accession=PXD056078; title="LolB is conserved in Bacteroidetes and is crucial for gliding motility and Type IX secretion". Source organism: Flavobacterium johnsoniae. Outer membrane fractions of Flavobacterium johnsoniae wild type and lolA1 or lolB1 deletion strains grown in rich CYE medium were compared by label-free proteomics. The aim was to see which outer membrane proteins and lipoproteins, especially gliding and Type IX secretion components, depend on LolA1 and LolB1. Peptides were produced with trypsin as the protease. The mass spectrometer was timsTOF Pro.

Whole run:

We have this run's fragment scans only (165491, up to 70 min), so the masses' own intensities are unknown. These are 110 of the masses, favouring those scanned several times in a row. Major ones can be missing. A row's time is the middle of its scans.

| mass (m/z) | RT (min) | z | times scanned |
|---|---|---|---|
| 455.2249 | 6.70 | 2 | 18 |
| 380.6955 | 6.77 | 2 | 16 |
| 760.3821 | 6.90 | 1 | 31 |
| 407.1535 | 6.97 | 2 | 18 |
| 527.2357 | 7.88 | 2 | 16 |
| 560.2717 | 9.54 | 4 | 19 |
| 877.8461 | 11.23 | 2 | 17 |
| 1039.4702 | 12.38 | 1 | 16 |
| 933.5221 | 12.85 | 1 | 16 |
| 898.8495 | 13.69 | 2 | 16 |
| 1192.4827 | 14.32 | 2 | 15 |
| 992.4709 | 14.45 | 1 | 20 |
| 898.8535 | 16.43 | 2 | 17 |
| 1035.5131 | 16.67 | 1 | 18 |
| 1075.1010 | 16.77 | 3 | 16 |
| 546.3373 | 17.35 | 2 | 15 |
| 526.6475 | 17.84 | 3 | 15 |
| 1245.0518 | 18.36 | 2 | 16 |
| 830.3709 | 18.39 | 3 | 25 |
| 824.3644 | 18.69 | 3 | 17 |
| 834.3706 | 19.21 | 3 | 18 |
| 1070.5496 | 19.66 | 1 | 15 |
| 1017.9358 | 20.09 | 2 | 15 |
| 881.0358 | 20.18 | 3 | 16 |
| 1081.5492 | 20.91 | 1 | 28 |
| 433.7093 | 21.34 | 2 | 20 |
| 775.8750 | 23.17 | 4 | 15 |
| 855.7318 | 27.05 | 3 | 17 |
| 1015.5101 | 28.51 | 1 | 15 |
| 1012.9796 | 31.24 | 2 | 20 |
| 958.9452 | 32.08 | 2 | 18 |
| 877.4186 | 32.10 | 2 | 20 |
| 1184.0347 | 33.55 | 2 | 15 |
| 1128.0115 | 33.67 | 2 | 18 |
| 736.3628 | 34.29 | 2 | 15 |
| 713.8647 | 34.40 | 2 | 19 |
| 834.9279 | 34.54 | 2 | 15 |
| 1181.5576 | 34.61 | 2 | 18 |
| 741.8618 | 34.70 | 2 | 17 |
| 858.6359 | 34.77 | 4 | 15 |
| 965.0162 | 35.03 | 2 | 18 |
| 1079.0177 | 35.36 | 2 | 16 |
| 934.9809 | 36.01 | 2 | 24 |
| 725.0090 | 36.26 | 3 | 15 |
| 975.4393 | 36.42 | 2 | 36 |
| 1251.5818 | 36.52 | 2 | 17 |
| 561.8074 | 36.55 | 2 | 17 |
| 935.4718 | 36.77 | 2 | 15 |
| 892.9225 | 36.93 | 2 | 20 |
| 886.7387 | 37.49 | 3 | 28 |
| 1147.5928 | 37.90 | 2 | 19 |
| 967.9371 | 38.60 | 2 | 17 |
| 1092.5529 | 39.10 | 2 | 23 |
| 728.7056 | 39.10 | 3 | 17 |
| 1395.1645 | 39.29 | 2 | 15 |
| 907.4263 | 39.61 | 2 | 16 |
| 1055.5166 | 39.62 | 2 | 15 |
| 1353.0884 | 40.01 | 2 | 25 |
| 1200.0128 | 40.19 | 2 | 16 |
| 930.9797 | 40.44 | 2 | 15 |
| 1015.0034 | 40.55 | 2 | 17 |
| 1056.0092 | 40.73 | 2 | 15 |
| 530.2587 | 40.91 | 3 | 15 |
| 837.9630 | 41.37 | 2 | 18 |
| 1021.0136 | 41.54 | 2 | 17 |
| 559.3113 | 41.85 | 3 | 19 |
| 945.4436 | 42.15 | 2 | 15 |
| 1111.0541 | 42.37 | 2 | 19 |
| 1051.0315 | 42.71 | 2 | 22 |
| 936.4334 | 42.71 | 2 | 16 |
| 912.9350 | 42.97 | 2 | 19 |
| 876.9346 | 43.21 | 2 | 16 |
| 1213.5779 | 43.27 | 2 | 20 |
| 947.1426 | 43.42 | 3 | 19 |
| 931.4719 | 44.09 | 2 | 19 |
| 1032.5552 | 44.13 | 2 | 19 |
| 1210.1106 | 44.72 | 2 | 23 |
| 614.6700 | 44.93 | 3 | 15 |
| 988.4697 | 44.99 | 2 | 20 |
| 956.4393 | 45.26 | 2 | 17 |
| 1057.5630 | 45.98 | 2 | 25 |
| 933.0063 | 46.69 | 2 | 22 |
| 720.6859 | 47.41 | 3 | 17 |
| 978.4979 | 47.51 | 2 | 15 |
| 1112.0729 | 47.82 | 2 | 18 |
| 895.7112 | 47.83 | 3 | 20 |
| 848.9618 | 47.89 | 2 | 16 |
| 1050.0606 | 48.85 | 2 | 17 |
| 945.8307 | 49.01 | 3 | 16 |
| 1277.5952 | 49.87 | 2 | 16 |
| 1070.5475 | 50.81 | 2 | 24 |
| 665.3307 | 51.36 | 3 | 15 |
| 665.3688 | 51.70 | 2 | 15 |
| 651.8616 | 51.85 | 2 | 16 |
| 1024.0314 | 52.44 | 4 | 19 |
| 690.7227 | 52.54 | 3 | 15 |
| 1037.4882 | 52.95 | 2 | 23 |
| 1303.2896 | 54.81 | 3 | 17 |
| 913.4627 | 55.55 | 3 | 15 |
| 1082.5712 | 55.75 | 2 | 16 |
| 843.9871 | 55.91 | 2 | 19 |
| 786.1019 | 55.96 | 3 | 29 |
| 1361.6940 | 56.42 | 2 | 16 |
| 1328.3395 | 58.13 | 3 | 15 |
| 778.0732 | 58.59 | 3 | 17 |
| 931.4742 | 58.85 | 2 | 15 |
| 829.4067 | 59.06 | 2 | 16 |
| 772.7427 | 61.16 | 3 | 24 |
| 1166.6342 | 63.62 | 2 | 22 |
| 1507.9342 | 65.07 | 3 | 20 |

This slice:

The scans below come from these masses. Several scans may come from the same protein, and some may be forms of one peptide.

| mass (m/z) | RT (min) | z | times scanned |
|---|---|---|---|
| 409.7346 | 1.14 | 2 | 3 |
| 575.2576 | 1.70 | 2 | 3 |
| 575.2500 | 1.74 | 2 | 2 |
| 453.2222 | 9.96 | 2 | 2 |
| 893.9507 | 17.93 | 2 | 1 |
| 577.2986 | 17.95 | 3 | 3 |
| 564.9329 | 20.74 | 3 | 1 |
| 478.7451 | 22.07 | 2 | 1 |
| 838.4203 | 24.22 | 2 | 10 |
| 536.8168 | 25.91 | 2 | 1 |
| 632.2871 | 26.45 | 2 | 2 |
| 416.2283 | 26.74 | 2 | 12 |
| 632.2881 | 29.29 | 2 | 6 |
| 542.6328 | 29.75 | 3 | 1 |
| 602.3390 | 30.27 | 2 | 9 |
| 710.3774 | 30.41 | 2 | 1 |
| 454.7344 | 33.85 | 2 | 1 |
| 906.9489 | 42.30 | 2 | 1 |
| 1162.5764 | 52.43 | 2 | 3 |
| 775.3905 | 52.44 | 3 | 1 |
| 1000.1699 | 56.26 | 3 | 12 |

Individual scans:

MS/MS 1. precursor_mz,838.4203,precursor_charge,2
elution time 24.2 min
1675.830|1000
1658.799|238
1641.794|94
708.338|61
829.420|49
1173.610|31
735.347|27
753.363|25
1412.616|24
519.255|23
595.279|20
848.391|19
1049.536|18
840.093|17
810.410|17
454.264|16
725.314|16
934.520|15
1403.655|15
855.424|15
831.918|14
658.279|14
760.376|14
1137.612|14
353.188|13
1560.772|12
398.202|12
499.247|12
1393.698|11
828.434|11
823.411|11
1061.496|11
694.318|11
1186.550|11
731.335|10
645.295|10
Candidates: no reliable match

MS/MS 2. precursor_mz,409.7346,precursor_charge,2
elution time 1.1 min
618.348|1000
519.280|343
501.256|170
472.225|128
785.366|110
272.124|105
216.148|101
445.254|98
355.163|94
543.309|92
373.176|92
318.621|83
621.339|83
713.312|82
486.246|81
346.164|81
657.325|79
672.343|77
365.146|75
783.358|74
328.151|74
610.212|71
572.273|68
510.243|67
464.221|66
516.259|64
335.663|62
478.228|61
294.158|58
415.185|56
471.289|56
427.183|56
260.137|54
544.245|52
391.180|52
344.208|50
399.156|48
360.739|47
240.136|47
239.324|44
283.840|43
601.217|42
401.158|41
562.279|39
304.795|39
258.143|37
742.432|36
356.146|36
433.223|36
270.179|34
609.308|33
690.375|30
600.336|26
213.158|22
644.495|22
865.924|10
Candidates:
1. SIVKDEK, probability 80%
Protein: histidine kinase (Fjoh_3820, A5FD80), if the peptide is right
Fragment matches:
m/z 618.348: y5
m/z 519.280: y4
m/z 501.256: y4-H2O
m/z 543.309: b5
m/z 373.176: y3-H2O
m/z 672.343: b6
m/z 260.137: y4(2+)
m/z 391.180: y3
m/z 258.143: y2-H2O
m/z 600.336: y5-H2O

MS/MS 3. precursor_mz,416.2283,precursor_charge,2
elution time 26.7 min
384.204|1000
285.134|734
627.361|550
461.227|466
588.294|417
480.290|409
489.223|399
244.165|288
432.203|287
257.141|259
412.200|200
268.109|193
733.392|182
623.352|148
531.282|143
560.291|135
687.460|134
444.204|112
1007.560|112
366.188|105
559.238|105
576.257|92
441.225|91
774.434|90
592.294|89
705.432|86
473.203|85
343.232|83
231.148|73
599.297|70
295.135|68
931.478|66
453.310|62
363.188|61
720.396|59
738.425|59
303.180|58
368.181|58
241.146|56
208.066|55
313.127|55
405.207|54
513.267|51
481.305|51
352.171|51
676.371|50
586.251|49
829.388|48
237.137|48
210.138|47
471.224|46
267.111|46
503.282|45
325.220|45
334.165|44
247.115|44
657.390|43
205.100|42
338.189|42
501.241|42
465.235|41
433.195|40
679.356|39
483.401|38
Candidates:
1. GFFHVPK, probability 99%
Protein: L-glutamate gamma-semialdehyde dehydrogenase (SAMN05444388_101152, A0A1M5FX64)
Fragment matches:
m/z 384.204: FHV internal
m/z 627.361: y5
m/z 461.227: a4
m/z 588.294: b5
m/z 480.290: y4
m/z 489.223: b4
m/z 244.165: y2
m/z 432.203: FFH internal
m/z 774.434: y6
m/z 343.232: y3
m/z 352.171: b3
m/z 334.165: b6-H2O(2+)
m/z 205.100: b2

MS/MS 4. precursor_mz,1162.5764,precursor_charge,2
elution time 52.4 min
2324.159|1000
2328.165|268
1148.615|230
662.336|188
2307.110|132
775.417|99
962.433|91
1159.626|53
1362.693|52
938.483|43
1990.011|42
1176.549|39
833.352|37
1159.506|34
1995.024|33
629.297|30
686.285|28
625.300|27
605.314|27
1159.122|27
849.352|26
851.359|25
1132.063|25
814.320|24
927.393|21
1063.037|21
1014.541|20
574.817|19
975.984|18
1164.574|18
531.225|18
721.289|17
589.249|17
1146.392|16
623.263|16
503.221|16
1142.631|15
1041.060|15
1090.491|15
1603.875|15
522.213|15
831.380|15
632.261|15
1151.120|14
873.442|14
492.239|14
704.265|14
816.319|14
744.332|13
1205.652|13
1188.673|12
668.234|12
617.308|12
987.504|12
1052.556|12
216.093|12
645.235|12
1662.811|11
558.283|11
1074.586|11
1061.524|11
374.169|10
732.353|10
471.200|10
Candidates:
1. TTMWNSQIDVPLYIGSEEIK, probability 90%
Protein: L-glutamate gamma-semialdehyde dehydrogenase (SAMN05444388_101152, A0A1M5FX64)
Fragment matches:
m/z 1148.615: y10
m/z 662.336: y6
m/z 775.417: y7
m/z 962.433: b8
m/z 1362.693: y12
m/z 938.483: y8
m/z 1176.549: b10
m/z 1159.506: b10-NH3
m/z 605.314: y5
m/z 849.352: b7
m/z 574.817: y10(2+)
m/z 721.289: b6
m/z 1603.875: y14
m/z 704.265: b6-NH3
m/z 987.504: y17-NH3(2+)
m/z 1662.811: b14
m/z 1061.524: y18(2+)

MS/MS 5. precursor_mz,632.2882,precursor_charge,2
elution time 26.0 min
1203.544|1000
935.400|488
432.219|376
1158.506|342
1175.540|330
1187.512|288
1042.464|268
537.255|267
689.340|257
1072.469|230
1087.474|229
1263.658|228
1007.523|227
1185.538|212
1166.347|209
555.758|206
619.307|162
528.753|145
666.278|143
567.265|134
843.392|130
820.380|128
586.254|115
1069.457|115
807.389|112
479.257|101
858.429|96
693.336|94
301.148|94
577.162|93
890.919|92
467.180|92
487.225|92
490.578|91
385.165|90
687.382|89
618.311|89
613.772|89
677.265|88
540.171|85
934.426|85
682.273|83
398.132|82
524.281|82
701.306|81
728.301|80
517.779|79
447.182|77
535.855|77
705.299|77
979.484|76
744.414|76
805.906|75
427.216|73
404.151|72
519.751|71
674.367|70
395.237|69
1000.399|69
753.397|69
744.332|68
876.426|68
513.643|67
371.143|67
Candidates:
1. AWADMAWEQR, probability 90%
Protein: a variant or close relative of L-glutamate gamma-semialdehyde dehydrogenase (SAMN05444388_101152, A0A1M5FX64)
Fragment matches:
m/z 935.400: y7
m/z 432.219: y3
m/z 689.340: y5
m/z 820.380: y6
m/z 618.311: y4

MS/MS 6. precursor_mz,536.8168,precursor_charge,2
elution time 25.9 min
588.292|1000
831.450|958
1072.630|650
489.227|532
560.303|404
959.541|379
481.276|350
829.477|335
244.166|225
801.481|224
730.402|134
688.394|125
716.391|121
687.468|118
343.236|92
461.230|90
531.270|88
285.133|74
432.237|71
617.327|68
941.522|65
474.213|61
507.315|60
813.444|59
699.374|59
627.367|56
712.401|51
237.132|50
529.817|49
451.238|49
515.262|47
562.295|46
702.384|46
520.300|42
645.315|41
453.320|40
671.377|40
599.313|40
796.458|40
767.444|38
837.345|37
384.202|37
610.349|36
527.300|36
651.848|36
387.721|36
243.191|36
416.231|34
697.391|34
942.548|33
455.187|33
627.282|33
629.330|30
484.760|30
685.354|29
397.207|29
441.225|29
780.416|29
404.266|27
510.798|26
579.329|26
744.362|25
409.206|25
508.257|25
Against scan 3, the neutral mass is about 241.18 Da heavier. Recurring here: that scan's y2, y3 and y5. Moved by the same mass: scan 3's b4 to 730.402 (b6 here), b5 to 829.477 (b7 here).
Candidates:
1. LKGFFHVPK, probability 99%
Protein: L-glutamate gamma-semialdehyde dehydrogenase (SAMN05444388_101152, A0A1M5FX64)
Fragment matches:
m/z 831.450: y7
m/z 1072.630: p
m/z 489.227: GFFH internal
m/z 959.541: y8
m/z 829.477: b7
m/z 244.166: y2
m/z 801.481: a7
m/z 730.402: b6
m/z 343.236: y3
m/z 531.270: FFHV internal
m/z 627.367: y5
m/z 712.401: b6-H2O
m/z 384.202: FHV internal
m/z 387.721: y6(2+)
m/z 416.231: y7(2+)

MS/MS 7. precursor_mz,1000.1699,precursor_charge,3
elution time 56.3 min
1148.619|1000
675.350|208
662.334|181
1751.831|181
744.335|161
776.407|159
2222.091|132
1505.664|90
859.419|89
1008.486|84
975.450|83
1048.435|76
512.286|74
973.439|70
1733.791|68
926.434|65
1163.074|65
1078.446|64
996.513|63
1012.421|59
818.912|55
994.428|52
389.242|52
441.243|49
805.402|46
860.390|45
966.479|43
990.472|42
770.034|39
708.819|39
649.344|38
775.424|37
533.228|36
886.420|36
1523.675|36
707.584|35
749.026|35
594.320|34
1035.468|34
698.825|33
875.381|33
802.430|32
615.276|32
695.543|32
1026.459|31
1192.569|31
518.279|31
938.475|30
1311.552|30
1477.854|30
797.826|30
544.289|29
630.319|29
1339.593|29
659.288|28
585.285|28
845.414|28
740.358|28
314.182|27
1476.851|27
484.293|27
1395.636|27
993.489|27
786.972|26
Against scan 4, the neutral mass is about 674.35 Da heavier. Recurring here: that scan's y6, y7, y8 and y10. Moved by the same mass: that scan's b6 to 1395.636 (b13 here), b7 to 1523.675 (b14 here).
Candidates:
1. AAVQAAYTTMWNSQIDVPLYIGSEEIK, probability 99%
Protein: L-glutamate gamma-semialdehyde dehydrogenase (SAMN05444388_101152, A0A1M5FX64)
Fragment matches:
m/z 1148.619: y10
m/z 675.350: b7
m/z 662.334: y6
m/z 1751.831: b16
m/z 776.407: b8
m/z 1505.664: b14-H2O
m/z 859.419: b9-H2O
m/z 1008.486: b10
m/z 512.286: b6
m/z 1733.791: b16-H2O
m/z 389.242: y3
m/z 441.243: b5
m/z 990.472: b10-H2O
m/z 775.424: y7
m/z 1523.675: b14
m/z 802.430: y14(2+)
m/z 518.279: y4
m/z 938.475: y8
m/z 1395.636: b13

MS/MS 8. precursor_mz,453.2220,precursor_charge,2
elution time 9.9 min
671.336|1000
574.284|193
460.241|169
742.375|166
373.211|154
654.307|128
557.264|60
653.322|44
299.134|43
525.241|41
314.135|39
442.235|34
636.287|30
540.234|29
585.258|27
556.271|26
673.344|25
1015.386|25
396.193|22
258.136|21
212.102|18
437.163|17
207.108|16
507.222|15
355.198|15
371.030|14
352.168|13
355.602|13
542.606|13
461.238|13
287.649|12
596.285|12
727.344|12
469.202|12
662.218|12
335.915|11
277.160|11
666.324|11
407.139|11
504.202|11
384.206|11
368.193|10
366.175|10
Candidates:
1. YAPNSPEK, probability 99%
Protein: L-glutamate gamma-semialdehyde dehydrogenase (SAMN05444388_101152, A0A1M5FX64)
Fragment matches:
m/z 671.336: y6
m/z 574.284: y5
m/z 460.241: y4
m/z 742.375: y7
m/z 373.211: y3
m/z 654.307: y6-NH3
m/z 653.322: y6-H2O
m/z 299.134: PNS internal
m/z 314.135: SPE internal
m/z 442.235: y4-H2O
m/z 556.271: y5-H2O
m/z 212.102: PN internal
m/z 355.198: y3-H2O
m/z 287.649: y5(2+)

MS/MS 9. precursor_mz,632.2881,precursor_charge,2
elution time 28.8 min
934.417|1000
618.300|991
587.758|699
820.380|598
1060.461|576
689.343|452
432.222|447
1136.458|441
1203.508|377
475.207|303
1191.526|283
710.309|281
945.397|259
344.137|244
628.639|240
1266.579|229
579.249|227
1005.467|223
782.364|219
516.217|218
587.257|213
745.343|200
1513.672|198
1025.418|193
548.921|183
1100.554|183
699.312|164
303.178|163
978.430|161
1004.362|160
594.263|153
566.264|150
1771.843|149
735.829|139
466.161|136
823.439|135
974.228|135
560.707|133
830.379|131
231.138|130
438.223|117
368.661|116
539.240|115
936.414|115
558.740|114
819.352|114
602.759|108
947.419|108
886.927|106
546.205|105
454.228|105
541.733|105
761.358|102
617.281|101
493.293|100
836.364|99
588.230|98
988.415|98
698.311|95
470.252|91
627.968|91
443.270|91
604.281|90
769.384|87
Same precursor as scan 5, but 3 min later. Recurring here: scan 5's y3, y4, y5 and y6.
Candidates:
1. AWADMAWEQR, probability 99%
Protein: a variant or close relative of L-glutamate gamma-semialdehyde dehydrogenase (SAMN05444388_101152, A0A1M5FX64)
Fragment matches:
m/z 618.300: y4
m/z 587.758: y9-H2O(2+)
m/z 820.380: y6
m/z 689.343: y5
m/z 432.222: y3
m/z 303.178: y2

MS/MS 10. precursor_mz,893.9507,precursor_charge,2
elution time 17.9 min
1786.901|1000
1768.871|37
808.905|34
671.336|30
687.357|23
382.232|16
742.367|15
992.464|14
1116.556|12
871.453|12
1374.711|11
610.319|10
Candidates:
1. AVNEPVK(cam)SYAPNSPEK, probability 40%
Protein: L-glutamate gamma-semialdehyde dehydrogenase (SAMN05444388_101152, A0A1M5FX64), if the peptide is right
Fragment matches:
m/z 1786.901: p
m/z 808.905: y14(2+)
m/z 671.336: y6
m/z 687.357: y12(2+)
m/z 742.367: y7
m/z 992.464: y9
m/z 1116.556: b10
m/z 610.319: b6

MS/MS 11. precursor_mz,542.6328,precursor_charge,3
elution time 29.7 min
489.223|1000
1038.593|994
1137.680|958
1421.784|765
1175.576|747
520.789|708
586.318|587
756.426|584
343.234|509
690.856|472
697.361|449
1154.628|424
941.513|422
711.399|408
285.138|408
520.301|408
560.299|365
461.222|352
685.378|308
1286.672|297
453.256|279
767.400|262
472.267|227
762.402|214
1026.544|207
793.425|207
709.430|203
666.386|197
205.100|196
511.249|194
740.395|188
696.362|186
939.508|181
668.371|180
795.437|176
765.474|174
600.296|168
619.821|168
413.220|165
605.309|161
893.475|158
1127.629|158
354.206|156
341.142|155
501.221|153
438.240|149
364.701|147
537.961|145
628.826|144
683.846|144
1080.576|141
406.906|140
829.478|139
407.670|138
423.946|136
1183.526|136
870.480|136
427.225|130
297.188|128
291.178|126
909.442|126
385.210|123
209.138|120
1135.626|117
Against scan 3, the neutral mass is about 794.43 Da heavier. Shared peaks include that scan's b2 and b4. Shifted by that mass: scan 3's y2 to 1038.593 (y9 here), y3 to 1137.680 (y10 here), y5 to 1421.784 (y12 here).
Candidates:
1. GFFHVPK(cam)AVNEPVK, probability 75%
Protein: L-glutamate gamma-semialdehyde dehydrogenase (SAMN05444388_101152, A0A1M5FX64), if the peptide is right
Fragment matches:
m/z 489.223: b4
m/z 1038.593: y9
m/z 1137.680: y10
m/z 1421.784: y12
m/z 520.789: b9(2+)
m/z 586.318: y5
m/z 756.426: y7
m/z 343.234: y3
m/z 690.856: b12(2+)
m/z 1154.628: b10
m/z 941.513: b8
m/z 711.399: y12(2+)
m/z 685.378: y6
m/z 205.100: b2
m/z 740.395: b13(2+)
m/z 668.371: y6-NH3
m/z 427.225: b7-NH3(2+)

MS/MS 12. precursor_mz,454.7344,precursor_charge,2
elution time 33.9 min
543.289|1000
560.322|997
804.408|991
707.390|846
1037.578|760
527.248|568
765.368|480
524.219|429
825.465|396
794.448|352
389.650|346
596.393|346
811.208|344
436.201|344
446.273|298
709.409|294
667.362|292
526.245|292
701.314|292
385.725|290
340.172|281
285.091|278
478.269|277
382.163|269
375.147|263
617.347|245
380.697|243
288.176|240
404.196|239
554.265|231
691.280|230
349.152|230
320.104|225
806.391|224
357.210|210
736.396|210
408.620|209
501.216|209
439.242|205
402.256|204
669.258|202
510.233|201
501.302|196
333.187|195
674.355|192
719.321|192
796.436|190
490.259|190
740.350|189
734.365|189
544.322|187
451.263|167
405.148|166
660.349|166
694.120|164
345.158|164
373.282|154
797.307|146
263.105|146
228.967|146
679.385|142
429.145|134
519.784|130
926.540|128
Candidates:
1. NSFNIWK, probability 95%
Protein: histidine kinase (Fjoh_3820, A5FD80)
Fragment matches:
m/z 543.289: y4-NH3
m/z 560.322: y4
m/z 707.390: y5
m/z 446.273: y3
m/z 349.152: b3

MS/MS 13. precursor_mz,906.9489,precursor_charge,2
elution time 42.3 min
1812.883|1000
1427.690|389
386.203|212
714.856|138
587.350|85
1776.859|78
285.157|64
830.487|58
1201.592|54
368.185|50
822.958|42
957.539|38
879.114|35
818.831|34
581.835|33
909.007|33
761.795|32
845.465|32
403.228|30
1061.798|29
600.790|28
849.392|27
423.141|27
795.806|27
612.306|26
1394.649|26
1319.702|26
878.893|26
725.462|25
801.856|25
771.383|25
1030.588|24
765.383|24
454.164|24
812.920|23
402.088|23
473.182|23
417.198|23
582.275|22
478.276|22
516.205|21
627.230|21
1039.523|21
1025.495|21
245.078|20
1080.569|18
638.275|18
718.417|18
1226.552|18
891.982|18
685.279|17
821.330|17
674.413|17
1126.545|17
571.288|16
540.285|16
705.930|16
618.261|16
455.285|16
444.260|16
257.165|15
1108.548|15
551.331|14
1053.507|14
Candidates:
1. NGLTPEDEQIEALVER, probability 90%
Protein: histidine kinase (Fjoh_3820, A5FD80)
Fragment matches:
m/z 1427.690: y12
m/z 386.203: b4
m/z 587.350: y5
m/z 285.157: b3
m/z 1201.592: y10
m/z 957.539: y8
m/z 403.228: y3
m/z 612.306: b6
m/z 812.920: y14-NH3(2+)
m/z 1226.552: b11
m/z 257.165: a3

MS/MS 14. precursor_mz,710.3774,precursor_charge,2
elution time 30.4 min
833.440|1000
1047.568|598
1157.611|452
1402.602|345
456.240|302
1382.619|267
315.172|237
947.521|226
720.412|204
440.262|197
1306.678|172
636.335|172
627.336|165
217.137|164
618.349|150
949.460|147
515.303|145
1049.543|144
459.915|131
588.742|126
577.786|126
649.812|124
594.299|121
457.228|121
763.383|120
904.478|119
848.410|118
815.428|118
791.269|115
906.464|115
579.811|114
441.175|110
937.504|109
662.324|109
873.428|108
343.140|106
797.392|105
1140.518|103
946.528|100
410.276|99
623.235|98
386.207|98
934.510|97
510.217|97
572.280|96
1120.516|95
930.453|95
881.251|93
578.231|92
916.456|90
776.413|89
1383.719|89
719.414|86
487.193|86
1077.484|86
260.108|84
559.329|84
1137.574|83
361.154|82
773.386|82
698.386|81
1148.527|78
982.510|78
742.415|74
Candidates:
1. IMQTLGGTITAEGK, probability 90%
Protein: histidine kinase (Fjoh_3820, A5FD80)
Fragment matches:
m/z 833.440: y9
m/z 1047.568: y11
m/z 1157.611: y12-H2O
m/z 315.172: y3-H2O
m/z 1306.678: y13
m/z 217.137: a2
m/z 618.349: y6
m/z 815.428: y9-H2O
m/z 579.811: y12-NH3(2+)
m/z 946.528: y10
m/z 386.207: y4-H2O
m/z 776.413: y8
m/z 361.154: MQT internal

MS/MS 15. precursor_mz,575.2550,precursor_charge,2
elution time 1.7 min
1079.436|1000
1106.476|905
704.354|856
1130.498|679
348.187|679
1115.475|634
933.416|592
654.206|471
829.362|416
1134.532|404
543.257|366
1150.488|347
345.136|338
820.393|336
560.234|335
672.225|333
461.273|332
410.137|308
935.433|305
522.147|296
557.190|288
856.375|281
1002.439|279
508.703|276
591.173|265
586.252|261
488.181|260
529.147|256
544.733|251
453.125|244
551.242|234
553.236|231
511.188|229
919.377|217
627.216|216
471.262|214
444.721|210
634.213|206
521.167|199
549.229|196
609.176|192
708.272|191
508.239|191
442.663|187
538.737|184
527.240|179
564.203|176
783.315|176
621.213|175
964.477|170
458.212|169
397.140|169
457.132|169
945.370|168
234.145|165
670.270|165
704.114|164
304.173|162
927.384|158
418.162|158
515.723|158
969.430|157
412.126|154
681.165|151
Candidates:
1. ESNDENINSK, probability 99%
Protein: histidine kinase (Fjoh_3820, A5FD80)
Fragment matches:
m/z 704.354: y6
m/z 348.187: y3
m/z 933.416: y8
m/z 461.273: y4
m/z 557.190: b5-H2O
m/z 1002.439: y9-H2O
m/z 458.212: y8-H2O(2+)
m/z 234.145: y2

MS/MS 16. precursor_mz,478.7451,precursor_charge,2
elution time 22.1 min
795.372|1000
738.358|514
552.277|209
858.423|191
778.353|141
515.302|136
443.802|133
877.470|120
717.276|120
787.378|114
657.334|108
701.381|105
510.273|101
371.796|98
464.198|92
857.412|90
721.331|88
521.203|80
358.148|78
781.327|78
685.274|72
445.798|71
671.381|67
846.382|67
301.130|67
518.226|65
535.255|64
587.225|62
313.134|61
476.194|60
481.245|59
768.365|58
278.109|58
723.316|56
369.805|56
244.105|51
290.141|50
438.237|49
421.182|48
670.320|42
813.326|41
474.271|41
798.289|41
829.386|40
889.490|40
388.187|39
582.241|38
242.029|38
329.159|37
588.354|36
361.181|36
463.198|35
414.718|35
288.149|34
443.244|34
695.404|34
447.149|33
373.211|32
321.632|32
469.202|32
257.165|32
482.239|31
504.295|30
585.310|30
Candidates:
1. VAEFYATR, probability 90%
Protein: histidine kinase (Fjoh_3820, A5FD80)
Fragment matches:
m/z 657.334: y5
m/z 510.273: y4
m/z 857.412: y7
m/z 768.365: y6-H2O

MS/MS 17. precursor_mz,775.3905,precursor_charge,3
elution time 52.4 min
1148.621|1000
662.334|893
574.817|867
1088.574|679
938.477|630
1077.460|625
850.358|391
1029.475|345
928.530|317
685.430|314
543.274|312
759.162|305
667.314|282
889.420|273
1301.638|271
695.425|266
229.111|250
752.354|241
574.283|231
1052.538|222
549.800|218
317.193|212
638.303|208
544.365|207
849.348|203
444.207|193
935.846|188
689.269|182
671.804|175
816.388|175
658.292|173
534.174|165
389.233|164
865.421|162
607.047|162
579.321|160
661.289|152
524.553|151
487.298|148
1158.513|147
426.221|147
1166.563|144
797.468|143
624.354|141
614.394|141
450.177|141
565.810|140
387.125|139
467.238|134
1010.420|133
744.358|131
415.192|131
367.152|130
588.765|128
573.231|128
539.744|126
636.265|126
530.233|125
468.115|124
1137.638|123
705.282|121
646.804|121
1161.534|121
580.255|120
Same neutral mass as scan 4, at another charge and at about the same time. Recurring here: that scan's b7, y6, y8, y10 and y10(2+).
Candidates:
1. TTMWNSQIDVPLYIGSEEIK, probability 90%
Protein: L-glutamate gamma-semialdehyde dehydrogenase (SAMN05444388_101152, A0A1M5FX64)
Fragment matches:
m/z 1148.621: y10
m/z 662.334: y6
m/z 574.817: y10(2+)
m/z 938.477: y8
m/z 1077.460: b9
m/z 1052.538: y18-H2O(2+)
m/z 849.348: b7
m/z 444.207: SQID internal
m/z 389.233: y3
m/z 1158.513: b10-H2O
m/z 624.354: y11(2+)
m/z 565.810: y10-H2O(2+)

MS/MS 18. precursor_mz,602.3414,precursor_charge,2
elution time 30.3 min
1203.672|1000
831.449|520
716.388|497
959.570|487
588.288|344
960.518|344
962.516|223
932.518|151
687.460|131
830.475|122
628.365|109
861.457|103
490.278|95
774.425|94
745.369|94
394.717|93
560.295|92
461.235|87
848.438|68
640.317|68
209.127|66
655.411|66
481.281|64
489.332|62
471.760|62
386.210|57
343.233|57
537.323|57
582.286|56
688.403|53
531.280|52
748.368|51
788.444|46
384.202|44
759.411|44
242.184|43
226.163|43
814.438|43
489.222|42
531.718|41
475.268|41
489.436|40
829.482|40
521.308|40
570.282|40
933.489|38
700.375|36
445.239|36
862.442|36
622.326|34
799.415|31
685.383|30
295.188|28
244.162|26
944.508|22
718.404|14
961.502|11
Compared with scan 6, the neutral mass is about 131.05 Da heavier. The peaks in common include that scan's y2, y3 and y7. Moved by the same mass: that scan's b6 to 861.457 (b7 here), b7 to 960.518 (b8 here).
Candidates:
1. MLKGFFHVPK, probability 90%
Protein: L-glutamate gamma-semialdehyde dehydrogenase (SAMN05444388_101152, A0A1M5FX64)
Fragment matches:
m/z 1203.672: p
m/z 831.449: y7
m/z 960.518: b8
m/z 932.518: a8
m/z 861.457: b7
m/z 774.425: y6
m/z 560.295: b5-NH3
m/z 471.760: b8-H2O(2+)
m/z 343.233: y3
m/z 384.202: FHV internal
m/z 814.438: y7-NH3
m/z 489.222: GFFH internal
m/z 244.162: y2

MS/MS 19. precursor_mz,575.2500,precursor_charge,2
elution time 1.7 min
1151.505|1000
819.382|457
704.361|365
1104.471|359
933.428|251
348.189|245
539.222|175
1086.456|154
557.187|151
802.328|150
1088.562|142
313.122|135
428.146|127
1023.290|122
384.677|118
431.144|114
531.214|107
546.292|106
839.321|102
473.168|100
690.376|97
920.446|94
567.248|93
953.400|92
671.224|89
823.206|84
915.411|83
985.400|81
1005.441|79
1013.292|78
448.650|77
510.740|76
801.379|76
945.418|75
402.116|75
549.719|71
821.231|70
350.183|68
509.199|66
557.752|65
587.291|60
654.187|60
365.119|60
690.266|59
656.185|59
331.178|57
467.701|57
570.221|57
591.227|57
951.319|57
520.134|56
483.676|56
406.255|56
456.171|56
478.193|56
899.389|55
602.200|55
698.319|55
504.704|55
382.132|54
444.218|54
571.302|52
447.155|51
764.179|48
Same precursor as scan 15 and at about the same time. Shared peaks include that scan's y3, y6 and y8.
Candidates:
1. ESNDENINSK, probability 90%
Protein: histidine kinase (Fjoh_3820, A5FD80)
Fragment matches:
m/z 819.382: y7
m/z 704.361: y6
m/z 933.428: y8
m/z 348.189: y3
m/z 557.187: b5-H2O
m/z 802.328: b7
m/z 428.146: b4-H2O
m/z 473.168: NDEN internal
m/z 671.224: b6-H2O
m/z 915.411: y8-H2O
m/z 985.400: b9-H2O
m/z 510.740: y9(2+)
m/z 801.379: y7-H2O

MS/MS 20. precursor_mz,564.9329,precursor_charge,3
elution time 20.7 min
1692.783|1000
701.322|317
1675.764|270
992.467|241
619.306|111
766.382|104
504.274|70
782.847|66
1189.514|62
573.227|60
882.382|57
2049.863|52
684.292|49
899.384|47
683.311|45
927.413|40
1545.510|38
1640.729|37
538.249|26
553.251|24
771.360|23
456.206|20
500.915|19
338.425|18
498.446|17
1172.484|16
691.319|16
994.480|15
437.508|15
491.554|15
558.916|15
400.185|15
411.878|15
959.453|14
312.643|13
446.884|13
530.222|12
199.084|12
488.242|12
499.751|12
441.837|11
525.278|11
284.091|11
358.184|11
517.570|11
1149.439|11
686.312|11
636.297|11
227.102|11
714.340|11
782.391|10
Candidates:
1. KGDREDPEFDSLER, probability 90%
Protein: histidine kinase (Fjoh_3820, A5FD80)
Fragment matches:
m/z 1692.783: p
m/z 701.322: b6
m/z 992.467: y8
m/z 619.306: y5
m/z 766.382: y6
m/z 504.274: y4
m/z 782.847: y13(2+)
m/z 1189.514: b10
m/z 684.292: b6-NH3
m/z 683.311: b6-H2O
m/z 927.413: b8
m/z 1172.484: b10-NH3
m/z 686.312: b12-H2O(2+)

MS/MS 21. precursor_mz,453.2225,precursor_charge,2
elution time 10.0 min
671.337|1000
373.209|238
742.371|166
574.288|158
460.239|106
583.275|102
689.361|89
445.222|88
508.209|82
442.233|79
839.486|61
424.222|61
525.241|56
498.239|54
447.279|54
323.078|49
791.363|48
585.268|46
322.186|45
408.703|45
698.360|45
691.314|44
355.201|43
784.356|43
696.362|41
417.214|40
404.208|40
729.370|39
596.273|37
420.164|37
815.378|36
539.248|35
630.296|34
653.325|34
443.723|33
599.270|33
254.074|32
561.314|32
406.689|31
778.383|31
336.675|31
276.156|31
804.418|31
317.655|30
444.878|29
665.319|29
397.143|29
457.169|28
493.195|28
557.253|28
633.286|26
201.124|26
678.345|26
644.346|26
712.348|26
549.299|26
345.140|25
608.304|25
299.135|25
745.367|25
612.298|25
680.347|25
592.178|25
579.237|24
Same precursor as scan 8 and at about the same time. The peaks in common include that scan's y3, y4, y5, y6 and y7.
Candidates:
1. YAPNSPEK, probability 99%
Protein: L-glutamate gamma-semialdehyde dehydrogenase (SAMN05444388_101152, A0A1M5FX64)
Fragment matches:
m/z 671.337: y6
m/z 373.209: y3
m/z 742.371: y7
m/z 574.288: y5
m/z 460.239: y4
m/z 442.233: y4-H2O
m/z 355.201: y3-H2O
m/z 630.296: b6
m/z 653.325: y6-H2O
m/z 276.156: y2
m/z 557.253: y5-NH3
m/z 299.135: PNS internal

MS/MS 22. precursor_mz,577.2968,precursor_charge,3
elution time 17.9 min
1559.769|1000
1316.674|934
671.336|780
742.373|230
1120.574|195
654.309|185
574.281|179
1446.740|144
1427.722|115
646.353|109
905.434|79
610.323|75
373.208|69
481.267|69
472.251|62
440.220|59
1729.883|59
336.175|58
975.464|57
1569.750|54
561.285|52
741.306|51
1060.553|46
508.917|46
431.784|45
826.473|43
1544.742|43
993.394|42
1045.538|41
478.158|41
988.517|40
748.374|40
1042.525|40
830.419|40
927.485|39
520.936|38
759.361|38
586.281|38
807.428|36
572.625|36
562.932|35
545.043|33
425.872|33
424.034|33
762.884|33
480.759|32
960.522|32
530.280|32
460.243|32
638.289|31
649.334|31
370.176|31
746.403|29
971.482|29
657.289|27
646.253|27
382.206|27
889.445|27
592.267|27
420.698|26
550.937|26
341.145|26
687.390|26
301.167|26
Against scan 21, the neutral mass is about 824.44 Da heavier. Recurring here: scan 21's y3, y4, y5, y6 and y7.
Candidates:
1. AVNEPVKSYAPNSPEK, probability 99%
Protein: L-glutamate gamma-semialdehyde dehydrogenase (SAMN05444388_101152, A0A1M5FX64)
Fragment matches:
m/z 1559.769: y14
m/z 1316.674: y12
m/z 671.336: y6
m/z 742.373: y7
m/z 1120.574: y10
m/z 654.309: y6-NH3
m/z 574.281: y5
m/z 1427.722: y13-H2O
m/z 646.353: PVKSYA internal
m/z 905.434: y8
m/z 610.323: b6
m/z 373.208: y3
m/z 1729.883: p
m/z 336.175: y6(2+)
m/z 988.517: b9
m/z 1042.525: b10-NH3
m/z 807.428: b8-H2O
m/z 530.280: b10(2+)
m/z 460.243: y4
m/z 971.482: b9-NH3
m/z 341.145: NEP internal

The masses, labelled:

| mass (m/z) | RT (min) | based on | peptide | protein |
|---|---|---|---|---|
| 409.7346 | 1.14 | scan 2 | SIVKDEK (uncertain) | histidine kinase (A5FD80), if the peptide is right |
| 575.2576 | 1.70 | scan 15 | ESNDENINSK | histidine kinase (A5FD80) |
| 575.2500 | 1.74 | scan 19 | ESNDENINSK | histidine kinase (A5FD80) |
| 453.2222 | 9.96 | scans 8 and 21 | YAPNSPEK | L-glutamate gamma-semialdehyde dehydrogenase (A0A1M5FX64) |
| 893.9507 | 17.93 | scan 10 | AVNEPVK(cam)SYAPNSPEK (only a guess) | L-glutamate gamma-semialdehyde dehydrogenase (A0A1M5FX64), if the peptide is right |
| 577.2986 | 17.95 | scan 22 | AVNEPVKSYAPNSPEK | L-glutamate gamma-semialdehyde dehydrogenase (A0A1M5FX64) |
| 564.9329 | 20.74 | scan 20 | KGDREDPEFDSLER | histidine kinase (A5FD80) |
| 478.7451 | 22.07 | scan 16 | VAEFYATR | histidine kinase (A5FD80) |
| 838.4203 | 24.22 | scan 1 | unassigned | - |
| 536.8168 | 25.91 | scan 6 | LKGFFHVPK | L-glutamate gamma-semialdehyde dehydrogenase (A0A1M5FX64) |
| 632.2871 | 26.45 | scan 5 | AWADMAWEQR | a variant or close relative of L-glutamate gamma-semialdehyde dehydrogenase (A0A1M5FX64) |
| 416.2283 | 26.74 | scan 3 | GFFHVPK | L-glutamate gamma-semialdehyde dehydrogenase (A0A1M5FX64) |
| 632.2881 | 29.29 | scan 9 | AWADMAWEQR | a variant or close relative of L-glutamate gamma-semialdehyde dehydrogenase (A0A1M5FX64) |
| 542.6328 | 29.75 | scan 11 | GFFHVPK(cam)AVNEPVK (uncertain) | L-glutamate gamma-semialdehyde dehydrogenase (A0A1M5FX64), if the peptide is right |
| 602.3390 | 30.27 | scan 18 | MLKGFFHVPK | L-glutamate gamma-semialdehyde dehydrogenase (A0A1M5FX64) |
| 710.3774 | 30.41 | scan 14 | IMQTLGGTITAEGK | histidine kinase (A5FD80) |
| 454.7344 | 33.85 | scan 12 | NSFNIWK | histidine kinase (A5FD80) |
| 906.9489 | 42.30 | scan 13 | NGLTPEDEQIEALVER | histidine kinase (A5FD80) |
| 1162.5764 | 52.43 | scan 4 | TTMWNSQIDVPLYIGSEEIK | L-glutamate gamma-semialdehyde dehydrogenase (A0A1M5FX64) |
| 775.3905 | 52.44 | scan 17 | TTMWNSQIDVPLYIGSEEIK | L-glutamate gamma-semialdehyde dehydrogenase (A0A1M5FX64) |
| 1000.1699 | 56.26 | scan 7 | AAVQAAYTTMWNSQIDVPLYIGSEEIK | L-glutamate gamma-semialdehyde dehydrogenase (A0A1M5FX64) |

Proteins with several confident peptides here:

- Scans 3, 4, 5, 6, 7, 8, 9, 17, 18, 21 and 22: 8 peptides of L-glutamate gamma-semialdehyde dehydrogenase (SAMN05444388_101152, A0A1M5FX64) or of its close relatives. Scans 10 and 11 may belong here too.
- Scans 12, 13, 14, 15, 16, 19 and 20: 6 peptides of histidine kinase (Fjoh_3820, A5FD80). These scans cover residues 312-321, 371-386, 392-399, 460-466, 551-564 and 722-735 of its 755 residues. Scan 2 may belong here too.